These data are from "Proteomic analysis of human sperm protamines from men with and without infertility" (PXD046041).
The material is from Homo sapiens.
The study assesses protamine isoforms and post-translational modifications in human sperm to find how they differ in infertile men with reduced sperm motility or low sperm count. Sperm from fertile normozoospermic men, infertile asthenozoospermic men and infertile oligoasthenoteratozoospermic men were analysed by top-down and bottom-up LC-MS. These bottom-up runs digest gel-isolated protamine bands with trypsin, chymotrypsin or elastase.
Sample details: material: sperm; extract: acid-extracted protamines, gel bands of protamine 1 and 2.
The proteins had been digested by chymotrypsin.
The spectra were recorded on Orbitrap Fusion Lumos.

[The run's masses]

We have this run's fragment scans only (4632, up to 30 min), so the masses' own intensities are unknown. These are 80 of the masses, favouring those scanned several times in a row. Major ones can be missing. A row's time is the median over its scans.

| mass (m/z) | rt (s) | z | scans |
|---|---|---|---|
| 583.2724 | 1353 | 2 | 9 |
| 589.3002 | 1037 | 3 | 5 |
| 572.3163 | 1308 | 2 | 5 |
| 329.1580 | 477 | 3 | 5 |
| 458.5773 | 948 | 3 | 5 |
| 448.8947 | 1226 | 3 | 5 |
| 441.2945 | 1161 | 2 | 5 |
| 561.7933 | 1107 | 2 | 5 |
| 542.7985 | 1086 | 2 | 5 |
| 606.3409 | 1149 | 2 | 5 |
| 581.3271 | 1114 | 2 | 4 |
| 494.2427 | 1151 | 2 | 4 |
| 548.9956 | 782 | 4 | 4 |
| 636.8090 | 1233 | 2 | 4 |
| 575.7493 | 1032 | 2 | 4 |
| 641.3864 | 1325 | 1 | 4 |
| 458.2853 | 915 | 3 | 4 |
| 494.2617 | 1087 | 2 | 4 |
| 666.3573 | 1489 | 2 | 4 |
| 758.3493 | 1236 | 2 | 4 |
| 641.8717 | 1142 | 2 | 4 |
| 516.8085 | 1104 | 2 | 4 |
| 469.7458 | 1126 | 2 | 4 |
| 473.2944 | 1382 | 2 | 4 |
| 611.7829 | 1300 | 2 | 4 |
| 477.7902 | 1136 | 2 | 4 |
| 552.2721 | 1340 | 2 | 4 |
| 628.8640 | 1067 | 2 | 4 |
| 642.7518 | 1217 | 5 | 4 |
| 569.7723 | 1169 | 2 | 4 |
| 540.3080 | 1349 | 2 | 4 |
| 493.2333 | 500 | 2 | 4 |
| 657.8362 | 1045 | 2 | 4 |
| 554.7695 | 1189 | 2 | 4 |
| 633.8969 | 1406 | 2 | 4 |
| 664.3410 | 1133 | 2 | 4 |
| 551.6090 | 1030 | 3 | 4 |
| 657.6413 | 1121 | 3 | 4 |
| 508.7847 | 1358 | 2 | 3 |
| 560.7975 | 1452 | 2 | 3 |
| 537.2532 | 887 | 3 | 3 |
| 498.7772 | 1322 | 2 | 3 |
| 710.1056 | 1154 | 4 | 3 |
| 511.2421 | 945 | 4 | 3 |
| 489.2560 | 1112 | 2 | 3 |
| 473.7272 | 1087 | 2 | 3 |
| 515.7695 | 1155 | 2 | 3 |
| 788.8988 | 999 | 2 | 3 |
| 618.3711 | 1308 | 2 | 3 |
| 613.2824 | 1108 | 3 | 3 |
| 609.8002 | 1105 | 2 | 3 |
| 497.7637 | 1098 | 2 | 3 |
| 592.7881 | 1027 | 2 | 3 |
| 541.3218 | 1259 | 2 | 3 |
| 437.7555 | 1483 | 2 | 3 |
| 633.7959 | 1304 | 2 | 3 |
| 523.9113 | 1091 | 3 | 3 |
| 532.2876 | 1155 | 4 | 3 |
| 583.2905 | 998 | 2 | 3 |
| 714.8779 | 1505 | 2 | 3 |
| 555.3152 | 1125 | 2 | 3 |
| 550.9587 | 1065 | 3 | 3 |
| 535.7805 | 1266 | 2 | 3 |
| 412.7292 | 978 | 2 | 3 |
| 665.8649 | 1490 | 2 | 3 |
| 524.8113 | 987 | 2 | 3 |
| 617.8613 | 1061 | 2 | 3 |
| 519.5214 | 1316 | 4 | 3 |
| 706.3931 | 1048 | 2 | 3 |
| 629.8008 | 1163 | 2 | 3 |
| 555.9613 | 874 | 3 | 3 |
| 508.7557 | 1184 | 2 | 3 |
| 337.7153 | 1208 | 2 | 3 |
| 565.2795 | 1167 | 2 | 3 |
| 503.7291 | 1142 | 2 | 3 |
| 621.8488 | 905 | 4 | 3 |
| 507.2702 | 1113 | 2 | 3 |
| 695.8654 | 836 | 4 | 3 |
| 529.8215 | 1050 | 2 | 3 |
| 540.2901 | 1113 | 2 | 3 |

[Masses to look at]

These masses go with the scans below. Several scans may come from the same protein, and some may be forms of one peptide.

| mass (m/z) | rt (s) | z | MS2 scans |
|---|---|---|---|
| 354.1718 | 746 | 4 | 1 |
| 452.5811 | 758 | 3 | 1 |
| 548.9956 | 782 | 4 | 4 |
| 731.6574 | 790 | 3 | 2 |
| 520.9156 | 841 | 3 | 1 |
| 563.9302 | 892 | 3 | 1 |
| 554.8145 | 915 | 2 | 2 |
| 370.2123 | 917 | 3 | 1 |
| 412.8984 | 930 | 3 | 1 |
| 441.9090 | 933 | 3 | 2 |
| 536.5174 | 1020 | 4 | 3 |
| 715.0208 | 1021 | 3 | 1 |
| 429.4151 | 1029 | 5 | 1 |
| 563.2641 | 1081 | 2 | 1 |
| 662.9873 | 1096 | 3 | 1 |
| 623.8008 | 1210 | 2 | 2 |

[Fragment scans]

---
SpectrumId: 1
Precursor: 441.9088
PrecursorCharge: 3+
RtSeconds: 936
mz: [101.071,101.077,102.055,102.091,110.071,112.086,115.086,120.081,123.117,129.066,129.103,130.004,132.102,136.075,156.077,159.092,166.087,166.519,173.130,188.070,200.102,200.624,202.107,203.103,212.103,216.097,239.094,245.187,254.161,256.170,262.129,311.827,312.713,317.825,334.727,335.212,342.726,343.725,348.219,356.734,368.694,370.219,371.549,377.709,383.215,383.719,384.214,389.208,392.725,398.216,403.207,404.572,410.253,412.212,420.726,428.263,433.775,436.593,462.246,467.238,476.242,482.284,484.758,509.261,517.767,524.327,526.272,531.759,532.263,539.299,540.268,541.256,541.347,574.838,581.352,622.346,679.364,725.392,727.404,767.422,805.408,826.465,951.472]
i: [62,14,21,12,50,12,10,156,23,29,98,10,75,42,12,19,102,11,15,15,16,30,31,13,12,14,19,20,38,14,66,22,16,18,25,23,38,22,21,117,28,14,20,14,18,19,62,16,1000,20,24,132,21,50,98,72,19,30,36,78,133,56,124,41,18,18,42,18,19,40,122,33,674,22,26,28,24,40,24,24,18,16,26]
Peptide candidates:
  SQRHLGGSQQLL, 99%
From: Semenogelin-1 (SEMG1, P04279)
Assigned peaks: 101.071 is immonium Q | 110.071 is immonium H | 112.086 is immonium R-NH3 | 132.102 is y1+ | 216.097 is b2+ | 245.187 is y2+ | 368.694 is b7++ | 403.207 is b8-H2O++ | 412.212 is b8++ | 467.238 is b9-H2O++ | 476.242 is b9++ | 509.261 is b4+ | 531.759 is b10-NH3++ | 532.263 is b10-NH3++ M+1 | 540.268 is b10++ | 622.346 is b5+ | 679.364 is b6+ | 805.408 is b8-H2O+ | 951.472 is b9+

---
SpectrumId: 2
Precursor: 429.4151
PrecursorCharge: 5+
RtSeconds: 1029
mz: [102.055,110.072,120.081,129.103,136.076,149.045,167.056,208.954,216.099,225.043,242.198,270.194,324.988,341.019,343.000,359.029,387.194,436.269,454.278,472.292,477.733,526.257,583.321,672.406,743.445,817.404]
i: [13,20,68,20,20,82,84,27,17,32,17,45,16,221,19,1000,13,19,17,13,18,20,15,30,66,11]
Peptide candidates:
  RLPSEFSQFPHGQKGQHY, 90%
From: Semenogelin-1 (SEMG1, P04279)
Assigned peaks: 102.055 is immonium E | 110.072 is immonium H | 120.081 is immonium F | 136.076 is immonium Y | 242.198 is a2+ | 270.194 is b2+ | 436.269 is b4-H2O+ | 454.278 is b4+ | 477.733 is y8++ | 526.257 is y9++ | 583.321 is b5+

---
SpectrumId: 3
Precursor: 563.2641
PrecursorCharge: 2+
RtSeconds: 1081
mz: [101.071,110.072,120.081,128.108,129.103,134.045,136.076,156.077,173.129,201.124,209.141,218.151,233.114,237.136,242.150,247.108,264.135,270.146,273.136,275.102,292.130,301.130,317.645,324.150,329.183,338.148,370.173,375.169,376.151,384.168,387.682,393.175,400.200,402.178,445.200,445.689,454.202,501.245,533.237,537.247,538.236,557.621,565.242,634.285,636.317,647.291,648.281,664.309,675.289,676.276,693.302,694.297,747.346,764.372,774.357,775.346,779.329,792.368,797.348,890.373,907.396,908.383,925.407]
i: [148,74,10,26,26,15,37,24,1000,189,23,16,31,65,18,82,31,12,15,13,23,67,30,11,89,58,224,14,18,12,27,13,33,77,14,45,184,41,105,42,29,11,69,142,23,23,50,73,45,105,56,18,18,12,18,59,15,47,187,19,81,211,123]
Peptide candidates:
  SIQYTYHVD, 99%
From: Semenogelin-1 (SEMG1, P04279)
Assigned peaks: 101.071 is immonium Q | 110.072 is immonium H | 134.045 is y1+ | 136.076 is immonium Y | 173.129 is a2+ | 201.124 is b2+ | 209.141 is int HV-CO | 233.114 is y2+ | 237.136 is int HV | 242.150 is int IQ | 264.135 is int QY-CO | 273.136 is int YH-CO | 292.130 is int QY | 301.130 is int YH | 317.645 is y5++ | 329.183 is b3+ | 370.173 is y3+ | 375.169 is int QYT-H2O | 384.168 is int TYH-H2O | 393.175 is int QYT | 400.200 is int YHV | 402.178 is int TYH | 454.202 is y7-H2O++ | 501.245 is int TYHV | 533.237 is y4+ | 565.242 is int YTYH | 634.285 is y5+ | 797.348 is y6+ | 907.396 is y7-H2O+ | 908.383 is y7-NH3+ | 925.407 is y7+

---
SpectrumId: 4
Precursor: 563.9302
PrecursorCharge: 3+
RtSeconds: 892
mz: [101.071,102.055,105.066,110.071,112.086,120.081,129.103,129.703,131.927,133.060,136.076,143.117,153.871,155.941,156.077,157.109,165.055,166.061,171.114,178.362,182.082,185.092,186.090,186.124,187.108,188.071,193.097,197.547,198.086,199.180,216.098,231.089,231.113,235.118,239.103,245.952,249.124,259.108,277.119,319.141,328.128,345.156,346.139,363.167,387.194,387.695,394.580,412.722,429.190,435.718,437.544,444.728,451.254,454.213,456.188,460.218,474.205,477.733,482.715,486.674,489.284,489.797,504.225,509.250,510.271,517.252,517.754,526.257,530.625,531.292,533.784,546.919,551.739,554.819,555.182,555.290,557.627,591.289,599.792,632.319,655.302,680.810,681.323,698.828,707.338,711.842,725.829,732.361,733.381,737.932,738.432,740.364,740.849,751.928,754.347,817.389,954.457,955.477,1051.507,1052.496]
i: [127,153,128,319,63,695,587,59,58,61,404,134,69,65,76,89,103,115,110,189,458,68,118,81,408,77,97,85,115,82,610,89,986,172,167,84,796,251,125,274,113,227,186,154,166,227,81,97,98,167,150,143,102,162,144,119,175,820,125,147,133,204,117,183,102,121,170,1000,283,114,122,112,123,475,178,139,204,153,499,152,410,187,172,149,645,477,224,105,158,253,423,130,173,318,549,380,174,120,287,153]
Peptide candidates:
  EFSQFPHGQKGQHY, 99%
From: Semenogelin-1 (SEMG1, P04279)
Assigned peaks: 101.071 is immonium Q | 102.055 is a1+ | 110.071 is immonium H | 120.081 is immonium F | 136.076 is immonium Y | 182.082 is y1+ | 249.124 is a2+ | 259.108 is b2-H2O+ | 277.119 is b2+ | 319.141 is y2+ | 345.156 is int FSQ-H2O | 346.139 is b3-H2O+ | 363.167 is int FSQ | 429.190 is y3-H2O+ | 460.218 is int SQFP | 474.205 is b4-H2O+ | 477.733 is y8++ | 504.225 is y4+ | 526.257 is y9++ | 599.792 is y10++ | 632.319 is y5+ | 655.302 is y11-NH3++ | 698.828 is y12-NH3++ | 707.338 is y12++ | 954.457 is y8+ | 1051.507 is y9+

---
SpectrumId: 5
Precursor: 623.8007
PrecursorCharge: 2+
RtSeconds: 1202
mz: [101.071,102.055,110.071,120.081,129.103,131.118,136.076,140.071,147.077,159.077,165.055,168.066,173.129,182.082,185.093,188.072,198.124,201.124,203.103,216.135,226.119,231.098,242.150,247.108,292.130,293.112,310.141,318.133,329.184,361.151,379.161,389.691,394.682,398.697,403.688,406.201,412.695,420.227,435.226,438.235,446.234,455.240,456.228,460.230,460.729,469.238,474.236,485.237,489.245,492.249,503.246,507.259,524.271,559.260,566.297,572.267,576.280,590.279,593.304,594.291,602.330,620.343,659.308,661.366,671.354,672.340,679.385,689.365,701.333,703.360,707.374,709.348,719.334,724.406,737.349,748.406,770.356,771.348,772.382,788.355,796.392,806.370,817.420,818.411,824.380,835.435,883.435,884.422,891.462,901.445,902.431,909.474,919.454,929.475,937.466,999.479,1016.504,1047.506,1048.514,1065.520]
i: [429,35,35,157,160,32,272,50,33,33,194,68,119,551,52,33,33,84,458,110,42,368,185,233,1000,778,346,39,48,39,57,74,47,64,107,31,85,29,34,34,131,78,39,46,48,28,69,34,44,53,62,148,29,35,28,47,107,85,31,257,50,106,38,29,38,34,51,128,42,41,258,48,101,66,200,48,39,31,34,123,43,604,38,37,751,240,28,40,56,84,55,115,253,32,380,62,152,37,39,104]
Peptide candidates:
  TESKGSFSIQY, 99%
From: Semenogelin-1 (SEMG1, P04279)
Assigned peaks: 101.071 is immonium Q | 102.055 is immonium E | 120.081 is immonium F | 136.076 is immonium Y | 173.129 is int SI-CO | 182.082 is y1+ | 198.124 is int SK-H2O | 201.124 is int SI | 203.103 is a2+ | 216.135 is int SK | 231.098 is b2+ | 242.150 is int IQ | 292.130 is y2-H2O+ | 293.112 is y2-NH3+ | 310.141 is y2+ | 318.133 is b3+ | 329.184 is int SIQ | 379.161 is int GSFS | 403.688 is b8-H2O++ | 406.201 is y3-NH3+ | 412.695 is b8++ | 420.227 is int KGSF | 435.226 is int SFSI | 460.230 is b9-H2O++ | 460.729 is b9-H2O++ M+1 | 469.238 is b9++ | 485.237 is b5-H2O+ | 492.249 is y4-H2O+ | 503.246 is b5+ | 572.267 is b6-H2O+ | 590.279 is b6+ | 709.348 is a7+ | 719.334 is b7-H2O+ | 737.349 is b7+ | 806.370 is b8-H2O+ | 824.380 is b8+ | 909.474 is a9+ | 919.454 is b9-H2O+ | 929.475 is y8+ | 937.466 is b9+ | 999.479 is y9-NH3+ | 1016.504 is y9+ | 1047.506 is b10-H2O+ | 1048.514 is b10-H2O+ M+1 | 1065.520 is b10+

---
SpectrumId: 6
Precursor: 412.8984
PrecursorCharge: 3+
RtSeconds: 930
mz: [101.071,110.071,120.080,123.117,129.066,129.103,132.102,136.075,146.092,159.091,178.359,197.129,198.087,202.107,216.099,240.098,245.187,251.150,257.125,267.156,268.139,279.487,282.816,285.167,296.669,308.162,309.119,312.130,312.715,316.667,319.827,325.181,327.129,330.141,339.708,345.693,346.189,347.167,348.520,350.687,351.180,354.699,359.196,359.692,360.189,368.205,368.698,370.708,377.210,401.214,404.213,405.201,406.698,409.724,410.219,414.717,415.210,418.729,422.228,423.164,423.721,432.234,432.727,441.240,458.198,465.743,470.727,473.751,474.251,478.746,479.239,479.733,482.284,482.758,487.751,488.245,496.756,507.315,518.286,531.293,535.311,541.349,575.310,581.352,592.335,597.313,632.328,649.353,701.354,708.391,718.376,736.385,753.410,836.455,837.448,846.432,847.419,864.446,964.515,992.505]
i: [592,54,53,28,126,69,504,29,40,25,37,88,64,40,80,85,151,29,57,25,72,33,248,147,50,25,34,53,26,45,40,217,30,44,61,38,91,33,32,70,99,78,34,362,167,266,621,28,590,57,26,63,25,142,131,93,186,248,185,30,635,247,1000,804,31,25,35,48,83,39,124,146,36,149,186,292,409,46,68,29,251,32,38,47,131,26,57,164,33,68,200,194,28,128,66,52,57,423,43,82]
Against scan 1, the neutral mass is about 87.03 Da lighter. Recurring here: that scan's y1+ and y2+. Shifted by that mass, divided by the ion's charge: that scan's b4+ to 422.228 (b3+ here), b5+ to 535.311 (b4+ here), b6+ to 592.335 (b5+ here), b7++ to 325.181 (b6++ here), b8++ to 368.698 (b7++ here).
Peptide candidates:
  QRHLGGSQQLL, 99%
From: Semenogelin-1 (SEMG1, P04279)
Assigned peaks: 101.071 is a1+ | 110.071 is immonium H | 132.102 is y1+ | 198.087 is int SQ-H2O | 216.099 is int SQ | 245.187 is y2+ | 251.150 is int HL | 257.125 is int QQ | 267.156 is b2-H2O+ | 268.139 is b2-NH3+ | 285.167 is b2+ | 296.669 is b5++ | 316.667 is b6-NH3++ | 325.181 is b6++ | 330.141 is int GGSQ | 359.692 is b7-H2O++ | 368.698 is b7++ | 404.213 is b3-H2O+ | 405.201 is b3-NH3+ | 422.228 is b3+ | 423.721 is b8-H2O++ | 432.727 is b8++ | 487.751 is b9-H2O++ | 488.245 is b9-NH3++ | 496.756 is b9++ | 507.315 is a4+ | 518.286 is b4-NH3+ | 535.311 is b4+ | 575.310 is b5-NH3+ | 592.335 is b5+ | 632.328 is b6-NH3+ | 649.353 is b6+ | 708.391 is a7+ | 718.376 is b7-H2O+ | 736.385 is b7+ | 836.455 is a8+ | 846.432 is b8-H2O+ | 847.419 is b8-NH3+ | 864.446 is b8+ | 964.515 is a9+ | 992.505 is b9+

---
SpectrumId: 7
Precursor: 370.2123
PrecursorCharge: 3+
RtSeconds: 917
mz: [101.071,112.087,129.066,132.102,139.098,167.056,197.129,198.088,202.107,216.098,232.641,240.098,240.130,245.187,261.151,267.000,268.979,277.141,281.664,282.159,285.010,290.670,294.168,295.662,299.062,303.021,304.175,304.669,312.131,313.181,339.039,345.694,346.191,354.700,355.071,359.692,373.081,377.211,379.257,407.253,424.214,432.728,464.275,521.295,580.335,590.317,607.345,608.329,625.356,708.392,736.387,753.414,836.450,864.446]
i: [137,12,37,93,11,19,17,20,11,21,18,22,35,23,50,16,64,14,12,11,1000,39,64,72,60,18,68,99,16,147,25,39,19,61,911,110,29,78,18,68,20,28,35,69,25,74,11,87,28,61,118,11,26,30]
Relative to scan 6, the neutral mass is about 128.06 Da lighter. Shared peaks include scan 6's y1+ and y2+. Shifted by that mass, divided by the ion's charge: that scan's b3+ to 294.168 (b2+ here), b4+ to 407.253 (b3+ here), b5+ to 464.275 (b4+ here), b5++ to 232.641 (b4++ here), b6+ to 521.295 (b5+ here).
Peptide candidates:
  RHLGGSQQLL, 99%
From: Semenogelin-1 (SEMG1, P04279)
Assigned peaks: 101.071 is immonium Q | 112.087 is immonium R-NH3 | 132.102 is y1+ | 232.641 is b4++ | 245.187 is y2+ | 261.151 is b5++ | 277.141 is b2-NH3+ | 294.168 is b2+ | 295.662 is b6-H2O++ | 304.669 is b6++ | 359.692 is b7-H2O++ | 379.257 is a3+ | 407.253 is b3+ | 424.214 is b8-NH3++ | 432.728 is b8++ | 464.275 is b4+ | 521.295 is b5+ | 580.335 is a6+ | 590.317 is b6-H2O+ | 608.329 is b6+ | 708.392 is a7+ | 736.387 is b7+ | 836.450 is a8+ | 864.446 is b8+

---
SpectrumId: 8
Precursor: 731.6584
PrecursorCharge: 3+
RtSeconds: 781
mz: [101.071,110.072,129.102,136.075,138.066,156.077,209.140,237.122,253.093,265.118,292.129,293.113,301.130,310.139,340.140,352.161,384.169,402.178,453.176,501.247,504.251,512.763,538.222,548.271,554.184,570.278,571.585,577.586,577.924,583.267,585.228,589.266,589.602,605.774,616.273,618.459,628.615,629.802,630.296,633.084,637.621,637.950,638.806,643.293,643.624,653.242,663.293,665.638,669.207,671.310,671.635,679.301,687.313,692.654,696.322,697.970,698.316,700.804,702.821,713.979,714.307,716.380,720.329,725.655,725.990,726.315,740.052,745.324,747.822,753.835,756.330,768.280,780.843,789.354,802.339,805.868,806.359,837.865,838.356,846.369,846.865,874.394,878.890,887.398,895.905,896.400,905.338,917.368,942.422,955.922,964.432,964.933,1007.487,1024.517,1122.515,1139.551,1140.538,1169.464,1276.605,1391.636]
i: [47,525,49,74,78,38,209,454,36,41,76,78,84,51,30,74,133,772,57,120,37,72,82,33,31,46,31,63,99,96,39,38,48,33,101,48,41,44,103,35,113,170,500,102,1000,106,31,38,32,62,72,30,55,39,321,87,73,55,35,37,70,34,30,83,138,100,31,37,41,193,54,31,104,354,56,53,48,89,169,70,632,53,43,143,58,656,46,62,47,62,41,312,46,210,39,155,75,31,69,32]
Peptide candidates:
  TYHVDAN[Deamidated]DHDQSRKSQQY, 99%
From: Semenogelin-1 (SEMG1, P04279)
Assigned peaks: 101.071 is immonium Q | 110.072 is immonium H | 136.075 is immonium Y | 237.122 is a2+ | 253.093 is int DH | 265.118 is b2+ | 292.129 is y2-H2O+ | 293.113 is y2-NH3+ | 301.130 is int YH | 310.139 is y2+ | 352.161 is int HVD | 384.169 is b3-H2O+ | 402.178 is b3+ | 501.247 is b4+ | 504.251 is y8-NH3++ | 512.763 is y8++ | 570.278 is y9++ | 585.228 is b10++ | 616.273 is b5+ | 629.802 is y10-H2O++ | 630.296 is y10-NH3++ | 638.806 is y10++ | 643.624 is y16+++ | 687.313 is b6+ | 696.322 is y11++ | 725.655 is precursor-H2O+++ | 725.990 is precursor-NH3+++ | 745.324 is y12-NH3++ | 753.835 is y12++ | 780.843 is y13-NH3++ | 789.354 is y13++ | 802.339 is b7+ | 837.865 is y14-H2O++ | 838.356 is y14-NH3++ | 846.865 is y14++ | 887.398 is y15-H2O++ | 896.400 is y15++ | 917.368 is b8+ | 942.422 is b16++ | 955.922 is y16-H2O++ | 964.933 is y16++ | 1007.487 is y8-NH3+ | 1024.517 is y8+ | 1122.515 is y9-NH3+ | 1139.551 is y9+ | 1169.464 is b10+ | 1276.605 is y10+ | 1391.636 is y11+

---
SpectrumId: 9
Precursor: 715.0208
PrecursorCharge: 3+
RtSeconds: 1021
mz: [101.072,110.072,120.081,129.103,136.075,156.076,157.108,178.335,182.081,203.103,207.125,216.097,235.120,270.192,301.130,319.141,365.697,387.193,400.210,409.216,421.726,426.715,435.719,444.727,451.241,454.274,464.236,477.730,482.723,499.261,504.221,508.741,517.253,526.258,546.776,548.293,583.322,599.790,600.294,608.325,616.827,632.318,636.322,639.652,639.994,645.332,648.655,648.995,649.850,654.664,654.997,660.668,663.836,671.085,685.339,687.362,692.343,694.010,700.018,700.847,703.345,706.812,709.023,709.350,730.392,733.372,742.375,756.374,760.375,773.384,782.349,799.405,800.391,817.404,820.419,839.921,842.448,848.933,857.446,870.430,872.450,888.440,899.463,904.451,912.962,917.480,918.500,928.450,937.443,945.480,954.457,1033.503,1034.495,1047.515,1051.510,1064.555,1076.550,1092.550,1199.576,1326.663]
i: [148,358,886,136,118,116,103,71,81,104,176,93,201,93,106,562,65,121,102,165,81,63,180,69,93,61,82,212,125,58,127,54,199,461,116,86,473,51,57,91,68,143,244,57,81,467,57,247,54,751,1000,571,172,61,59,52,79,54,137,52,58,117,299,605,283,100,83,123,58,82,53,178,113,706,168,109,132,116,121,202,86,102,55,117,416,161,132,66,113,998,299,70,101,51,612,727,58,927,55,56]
The same neutral mass as scan 2, at another charge and at about the same time. Recurring here: that scan's b2+, b4+, b5+, y8++ and y9++.
Peptide candidates:
  RLPSEFSQFPHGQKGQHY, 99%
From: Semenogelin-1 (SEMG1, P04279)
Assigned peaks: 101.072 is immonium Q | 110.072 is immonium H | 120.081 is immonium F | 136.075 is immonium Y | 182.081 is y1+ | 207.125 is int PH-CO | 216.097 is int SQ | 235.120 is int PH | 270.192 is b2+ | 301.130 is y2-H2O+ | 319.141 is y2+ | 365.697 is b6++ | 400.210 is b7-H2O++ | 409.216 is b7++ | 451.241 is int HGQK | 454.274 is b4+ | 464.236 is b8-H2O++ | 477.730 is y8++ | 504.221 is y4+ | 526.258 is y9++ | 546.776 is b9++ | 548.293 is int PHGQK | 583.322 is b5+ | 599.790 is y10++ | 600.294 is y10++ M+1 | 632.318 is y5+ | 663.836 is b11++ | 692.343 is b12++ | 709.023 is precursor-H2O+++ | 709.350 is precursor-NH3+++ | 730.392 is b6+ | 756.374 is b13++ | 760.375 is y6+ | 799.405 is b7-H2O+ | 800.391 is b7-NH3+ | 817.404 is y7+ | 820.419 is b14++ | 839.921 is b15-H2O++ | 848.933 is b15++ | 904.451 is b16-NH3++ | 912.962 is b16++ | 917.480 is a8+ | 928.450 is b8-NH3+ | 937.443 is y16++ | 945.480 is b8+ | 954.457 is y8+ | 1034.495 is y9-NH3+ | 1051.510 is y9+ | 1064.555 is a9+ | 1092.550 is b9+ | 1326.663 is b11+

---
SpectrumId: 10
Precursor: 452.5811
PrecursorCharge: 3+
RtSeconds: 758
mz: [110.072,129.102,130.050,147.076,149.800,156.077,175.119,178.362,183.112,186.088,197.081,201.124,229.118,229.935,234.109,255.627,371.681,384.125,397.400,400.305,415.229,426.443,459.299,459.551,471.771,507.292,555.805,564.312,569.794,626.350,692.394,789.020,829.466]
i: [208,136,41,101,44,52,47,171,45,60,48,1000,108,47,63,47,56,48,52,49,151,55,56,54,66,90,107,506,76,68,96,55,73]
Peptide candidates:
  DLNALHKTTKSQ, 99%
From: Semenogelin-1 (SEMG1, P04279)
Assigned peaks: 110.072 is immonium H | 130.050 is y1-NH3+ | 147.076 is y1+ | 186.088 is int NA | 201.124 is a2+ | 229.118 is b2+ | 234.109 is y2+ | 415.229 is y7++ | 471.771 is y8++ | 507.292 is y9++ | 555.805 is y10-NH3++ | 564.312 is y10++ | 692.394 is y6+ | 829.466 is y7+

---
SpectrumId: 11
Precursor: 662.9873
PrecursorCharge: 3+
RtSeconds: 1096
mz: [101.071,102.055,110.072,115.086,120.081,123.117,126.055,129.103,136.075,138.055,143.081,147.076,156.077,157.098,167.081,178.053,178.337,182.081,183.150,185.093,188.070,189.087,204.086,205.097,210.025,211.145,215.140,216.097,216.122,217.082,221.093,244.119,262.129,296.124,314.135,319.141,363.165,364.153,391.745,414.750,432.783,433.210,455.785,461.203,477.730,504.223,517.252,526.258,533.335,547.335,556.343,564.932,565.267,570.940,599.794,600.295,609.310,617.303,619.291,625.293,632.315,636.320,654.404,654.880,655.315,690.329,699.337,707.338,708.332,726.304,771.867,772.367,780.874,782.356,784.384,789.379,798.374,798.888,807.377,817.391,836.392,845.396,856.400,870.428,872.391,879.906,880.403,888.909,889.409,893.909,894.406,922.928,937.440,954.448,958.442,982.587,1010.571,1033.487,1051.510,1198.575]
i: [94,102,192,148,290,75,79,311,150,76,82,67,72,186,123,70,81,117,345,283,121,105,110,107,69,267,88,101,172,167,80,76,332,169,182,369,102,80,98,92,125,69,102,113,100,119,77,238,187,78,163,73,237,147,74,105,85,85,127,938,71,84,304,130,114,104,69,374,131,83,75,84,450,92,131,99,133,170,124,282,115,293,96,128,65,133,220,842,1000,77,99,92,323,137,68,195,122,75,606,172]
Compared with scan 9, this peptide measures about 156.10 Da lighter. Recurring here: that scan's y5+, y7+, y8+, y8++, y9+, y9++, y10++ and y16++. Moved by the same mass: scan 9's b8+ to 789.379 (b7+ here).
Peptide candidates:
  LPSEFSQFPHGQKGQHY, 99%
From: Semenogelin-1 (SEMG1, P04279)
Assigned peaks: 101.071 is immonium Q | 102.055 is immonium E | 110.072 is immonium H | 120.081 is immonium F | 136.075 is immonium Y | 182.081 is y1+ | 183.150 is a2+ | 211.145 is b2+ | 296.124 is int PSE-H2O | 314.135 is int PSE | 319.141 is y2+ | 363.165 is int FSQ | 364.153 is int SEF | 461.203 is int PSEF | 477.730 is y8++ | 504.223 is y4+ | 526.258 is y9++ | 599.794 is y10++ | 600.295 is y10++ M+1 | 625.293 is y16+++ | 632.315 is y5+ | 655.315 is y11-NH3++ | 707.338 is y12++ | 771.867 is y13-H2O++ | 772.367 is y13-NH3++ | 780.874 is y13++ | 789.379 is b7+ | 817.391 is y7+ | 836.392 is y14-H2O++ | 845.396 is y14++ | 879.906 is y15-H2O++ | 880.403 is y15-NH3++ | 888.909 is y15++ | 889.409 is y15++ M+1 | 937.440 is y16++ | 954.448 is y8+ | 1033.487 is b9+ | 1051.510 is y9+ | 1198.575 is y10+

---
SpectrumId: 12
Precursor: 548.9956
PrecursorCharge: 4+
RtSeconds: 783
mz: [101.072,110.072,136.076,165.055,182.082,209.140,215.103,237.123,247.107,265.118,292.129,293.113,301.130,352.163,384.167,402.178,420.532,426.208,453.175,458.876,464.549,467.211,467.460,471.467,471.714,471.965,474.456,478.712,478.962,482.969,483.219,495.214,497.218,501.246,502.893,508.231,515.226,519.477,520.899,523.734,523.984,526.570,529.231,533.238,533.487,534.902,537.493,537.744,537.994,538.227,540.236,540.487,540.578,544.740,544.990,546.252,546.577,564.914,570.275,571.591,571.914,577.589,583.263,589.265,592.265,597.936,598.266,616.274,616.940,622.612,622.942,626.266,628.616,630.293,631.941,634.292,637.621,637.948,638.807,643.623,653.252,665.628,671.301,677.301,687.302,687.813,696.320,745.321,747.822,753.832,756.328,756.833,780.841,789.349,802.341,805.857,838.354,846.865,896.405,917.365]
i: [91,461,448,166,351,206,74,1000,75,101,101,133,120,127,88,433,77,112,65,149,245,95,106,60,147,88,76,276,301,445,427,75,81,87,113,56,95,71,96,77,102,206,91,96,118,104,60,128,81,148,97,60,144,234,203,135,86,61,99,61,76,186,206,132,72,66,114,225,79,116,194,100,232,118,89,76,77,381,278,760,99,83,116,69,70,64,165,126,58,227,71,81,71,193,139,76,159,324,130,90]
Same neutral mass as scan 8, at another charge and at about the same time. The peaks in common include scan 8's y9++, y10++, y11++, y12++, y13++, y14++, y15++ and y16+++.
Peptide candidates:
  TYHVDAN[Deamidated]DHDQSRKSQQY, 99%
From: Semenogelin-1 (SEMG1, P04279)
Assigned peaks: 101.072 is immonium Q | 110.072 is immonium H | 136.076 is immonium Y | 182.082 is y1+ | 215.103 is int VD | 237.123 is a2+ | 247.107 is b2-H2O+ | 265.118 is b2+ | 292.129 is y2-H2O+ | 293.113 is y2-NH3+ | 301.130 is int YH | 352.163 is int HVD | 384.167 is b3-H2O+ | 402.178 is b3+ | 426.208 is y10+++ | 464.549 is y11+++ | 482.969 is y16++++ | 483.219 is y16++++ M+1 | 501.246 is b4+ | 502.893 is y12+++ | 515.226 is int YHVD | 523.734 is y17++++ | 523.984 is y17++++ M+1 | 526.570 is y13+++ | 544.740 is precursor-NH3++++ | 544.990 is precursor-NH3++++ M+1 | 564.914 is y14+++ | 570.275 is y9++ | 597.936 is y15+++ | 598.266 is b5-H2O+ | 616.274 is b5+ | 628.616 is b16+++ | 630.293 is y10-NH3++ | 638.807 is y10++ | 643.623 is y16+++ | 671.301 is b17+++ | 687.813 is y11-NH3++ | 696.320 is y11++ | 745.321 is y12-NH3++ | 753.832 is y12++ | 780.841 is y13-NH3++ | 789.349 is y13++ | 802.341 is b7+ | 838.354 is y14-NH3++ | 846.865 is y14++ | 896.405 is y15++ | 917.365 is b8+

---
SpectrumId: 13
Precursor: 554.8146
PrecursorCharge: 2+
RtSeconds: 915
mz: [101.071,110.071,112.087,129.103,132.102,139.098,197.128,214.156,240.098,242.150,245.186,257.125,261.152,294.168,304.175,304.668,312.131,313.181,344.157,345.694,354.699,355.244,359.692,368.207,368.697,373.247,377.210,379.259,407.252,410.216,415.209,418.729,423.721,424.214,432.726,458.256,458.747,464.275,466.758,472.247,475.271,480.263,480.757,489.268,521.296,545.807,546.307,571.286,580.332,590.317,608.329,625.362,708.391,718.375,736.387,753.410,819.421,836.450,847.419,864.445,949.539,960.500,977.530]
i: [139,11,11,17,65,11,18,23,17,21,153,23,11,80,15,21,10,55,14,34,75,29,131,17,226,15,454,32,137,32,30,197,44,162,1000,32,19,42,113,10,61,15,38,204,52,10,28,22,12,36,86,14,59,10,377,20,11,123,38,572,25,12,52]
The same neutral mass as scan 7, in a different charge state and at about the same time. Shared peaks include that scan's b5++, b6+, b6++, b7+, b8+, b8++, y1+ and y2+.
Peptide candidates:
  RHLGGSQQLL, 99%
From: Semenogelin-1 (SEMG1, P04279)
Assigned peaks: 101.071 is immonium Q | 110.071 is immonium H | 112.087 is immonium R-NH3 | 132.102 is y1+ | 214.156 is int QL-CO | 242.150 is int QL | 245.186 is y2+ | 257.125 is int QQ | 261.152 is b5++ | 294.168 is b2+ | 304.668 is b6++ | 344.157 is int SQQ | 359.692 is b7-H2O++ | 368.697 is b7++ | 373.247 is y3+ | 379.259 is a3+ | 407.252 is b3+ | 423.721 is b8-H2O++ | 424.214 is b8-NH3++ | 432.726 is b8++ | 464.275 is b4+ | 480.263 is b9-H2O++ | 480.757 is b9-NH3++ | 489.268 is b9++ | 521.296 is b5+ | 545.807 is precursor-H2O++ | 546.307 is precursor-NH3++ | 580.332 is a6+ | 590.317 is b6-H2O+ | 608.329 is b6+ | 708.391 is a7+ | 718.375 is b7-H2O+ | 736.387 is b7+ | 836.450 is a8+ | 847.419 is b8-NH3+ | 864.445 is b8+ | 949.539 is a9+ | 960.500 is b9-NH3+ | 977.530 is b9+

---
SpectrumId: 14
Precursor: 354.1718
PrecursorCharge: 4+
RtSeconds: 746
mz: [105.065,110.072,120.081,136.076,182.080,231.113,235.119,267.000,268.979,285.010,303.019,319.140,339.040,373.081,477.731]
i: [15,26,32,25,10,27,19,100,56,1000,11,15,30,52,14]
Against scan 4, the neutral mass is about 276.11 Da lighter. Shared peaks include that scan's y1+, y2+ and y8++.
Peptide candidates:
  SQFPHGQKGQHY, 80%
From: Semenogelin-1 (SEMG1, P04279) (or a close relative), if the peptide is right
Assigned peaks: 110.072 is immonium H | 120.081 is immonium F | 136.076 is immonium Y | 182.080 is y1+ | 319.140 is y2+ | 477.731 is y8++

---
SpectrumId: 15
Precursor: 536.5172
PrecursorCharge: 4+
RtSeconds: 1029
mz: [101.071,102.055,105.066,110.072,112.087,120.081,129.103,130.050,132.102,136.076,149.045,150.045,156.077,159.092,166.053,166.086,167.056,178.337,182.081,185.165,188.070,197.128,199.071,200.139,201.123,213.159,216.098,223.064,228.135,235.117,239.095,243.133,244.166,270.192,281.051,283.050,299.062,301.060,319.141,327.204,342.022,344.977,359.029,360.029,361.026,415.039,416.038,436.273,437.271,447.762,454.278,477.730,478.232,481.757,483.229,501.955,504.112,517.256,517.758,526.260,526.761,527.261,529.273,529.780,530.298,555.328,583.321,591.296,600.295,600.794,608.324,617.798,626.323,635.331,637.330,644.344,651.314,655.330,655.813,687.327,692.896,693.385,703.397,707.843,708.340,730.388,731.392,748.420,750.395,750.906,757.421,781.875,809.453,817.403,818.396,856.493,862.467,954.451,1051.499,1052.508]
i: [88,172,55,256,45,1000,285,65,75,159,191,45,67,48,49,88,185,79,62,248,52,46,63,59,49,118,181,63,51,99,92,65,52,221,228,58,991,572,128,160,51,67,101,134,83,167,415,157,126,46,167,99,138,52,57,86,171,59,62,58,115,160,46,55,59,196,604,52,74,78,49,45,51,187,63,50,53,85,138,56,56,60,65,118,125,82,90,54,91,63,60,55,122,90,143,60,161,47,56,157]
Same neutral mass as scan 2, in a different charge state and at about the same time. Shared peaks include that scan's b2+, b4+, b5+, y8++ and y9++.
Peptide candidates:
  RLPSEFSQFPHGQKGQHY, 99%
From: Semenogelin-1 (SEMG1, P04279)
Assigned peaks: 101.071 is immonium Q | 102.055 is immonium E | 110.072 is immonium H | 112.087 is immonium R-NH3 | 120.081 is immonium F | 136.076 is immonium Y | 182.081 is y1+ | 270.192 is b2+ | 319.141 is y2+ | 436.273 is b4-H2O+ | 454.278 is b4+ | 477.730 is y8++ | 526.260 is y9++ | 555.328 is a5+ | 583.321 is b5+ | 655.330 is b11-NH3++ | 730.388 is b6+ | 817.403 is y7+ | 954.451 is y8+ | 1051.499 is y9+

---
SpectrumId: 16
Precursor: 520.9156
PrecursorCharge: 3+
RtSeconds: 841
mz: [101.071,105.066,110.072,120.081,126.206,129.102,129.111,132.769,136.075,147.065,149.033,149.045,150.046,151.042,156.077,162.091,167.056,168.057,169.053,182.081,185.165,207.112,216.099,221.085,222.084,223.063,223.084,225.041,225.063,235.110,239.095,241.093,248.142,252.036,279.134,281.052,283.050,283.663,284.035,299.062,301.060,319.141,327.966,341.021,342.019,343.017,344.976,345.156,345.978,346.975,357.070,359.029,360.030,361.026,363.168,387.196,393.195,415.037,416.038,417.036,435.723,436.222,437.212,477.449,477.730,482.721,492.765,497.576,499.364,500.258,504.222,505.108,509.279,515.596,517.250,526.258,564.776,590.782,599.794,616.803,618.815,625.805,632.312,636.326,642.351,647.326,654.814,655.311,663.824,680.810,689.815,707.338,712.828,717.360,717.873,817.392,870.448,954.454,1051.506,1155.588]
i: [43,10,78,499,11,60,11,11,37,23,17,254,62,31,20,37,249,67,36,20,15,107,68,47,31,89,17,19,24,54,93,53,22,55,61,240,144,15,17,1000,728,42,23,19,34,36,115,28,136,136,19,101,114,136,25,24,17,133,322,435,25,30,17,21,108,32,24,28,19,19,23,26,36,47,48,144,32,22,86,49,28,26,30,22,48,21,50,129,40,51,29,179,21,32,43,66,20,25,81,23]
Relative to scan 4, the neutral mass is about 129.04 Da lighter. The peaks in common include scan 4's y4+, y5+, y8+, y8++, y9+, y9++, y10++ and y12++.
Peptide candidates:
  FSQFPHGQKGQHY, 99%
From: Semenogelin-1 (SEMG1, P04279)
Assigned peaks: 101.071 is immonium Q | 110.072 is immonium H | 120.081 is immonium F | 136.075 is immonium Y | 182.081 is y1+ | 207.112 is a2+ | 235.110 is b2+ | 319.141 is y2+ | 345.156 is b3-H2O+ | 363.168 is b3+ | 477.730 is y8++ | 504.222 is y4+ | 526.258 is y9++ | 599.794 is y10++ | 632.312 is y5+ | 655.311 is y11-NH3++ | 663.824 is y11++ | 707.338 is y12++ | 817.392 is y7+ | 954.454 is y8+ | 1051.506 is y9+

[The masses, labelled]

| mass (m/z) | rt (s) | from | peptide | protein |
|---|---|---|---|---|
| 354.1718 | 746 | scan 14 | SQFPHGQKGQHY (uncertain) | SEMG1 (or a close relative), if the peptide is right |
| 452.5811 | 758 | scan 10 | DLNALHKTTKSQ | SEMG1 |
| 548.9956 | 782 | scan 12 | TYHVDAN[Deamidated]DHDQSRKSQQY | SEMG1 |
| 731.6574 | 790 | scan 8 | TYHVDAN[Deamidated]DHDQSRKSQQY | SEMG1 |
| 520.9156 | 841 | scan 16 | FSQFPHGQKGQHY | SEMG1 |
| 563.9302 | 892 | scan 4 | EFSQFPHGQKGQHY | SEMG1 |
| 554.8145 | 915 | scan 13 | RHLGGSQQLL | SEMG1 |
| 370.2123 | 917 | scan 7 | RHLGGSQQLL | SEMG1 |
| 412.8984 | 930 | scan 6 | QRHLGGSQQLL | SEMG1 |
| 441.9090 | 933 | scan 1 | SQRHLGGSQQLL | SEMG1 |
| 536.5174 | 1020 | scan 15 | RLPSEFSQFPHGQKGQHY | SEMG1 |
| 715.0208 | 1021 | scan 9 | RLPSEFSQFPHGQKGQHY | SEMG1 |
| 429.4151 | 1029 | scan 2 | RLPSEFSQFPHGQKGQHY | SEMG1 |
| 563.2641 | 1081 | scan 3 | SIQYTYHVD | SEMG1 |
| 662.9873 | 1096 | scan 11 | LPSEFSQFPHGQKGQHY | SEMG1 |
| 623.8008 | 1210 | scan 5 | TESKGSFSIQY | SEMG1 |

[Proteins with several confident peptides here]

- Scans 1, 2, 3, 4, 5, 6, 7, 8, 9, 10, 11, 12, 13, 15 and 16: 11 peptides of Semenogelin-1 (SEMG1, P04279). These scans cover residues 31-48 and 57-107 of its 462 residues. Scan 14 may belong here too.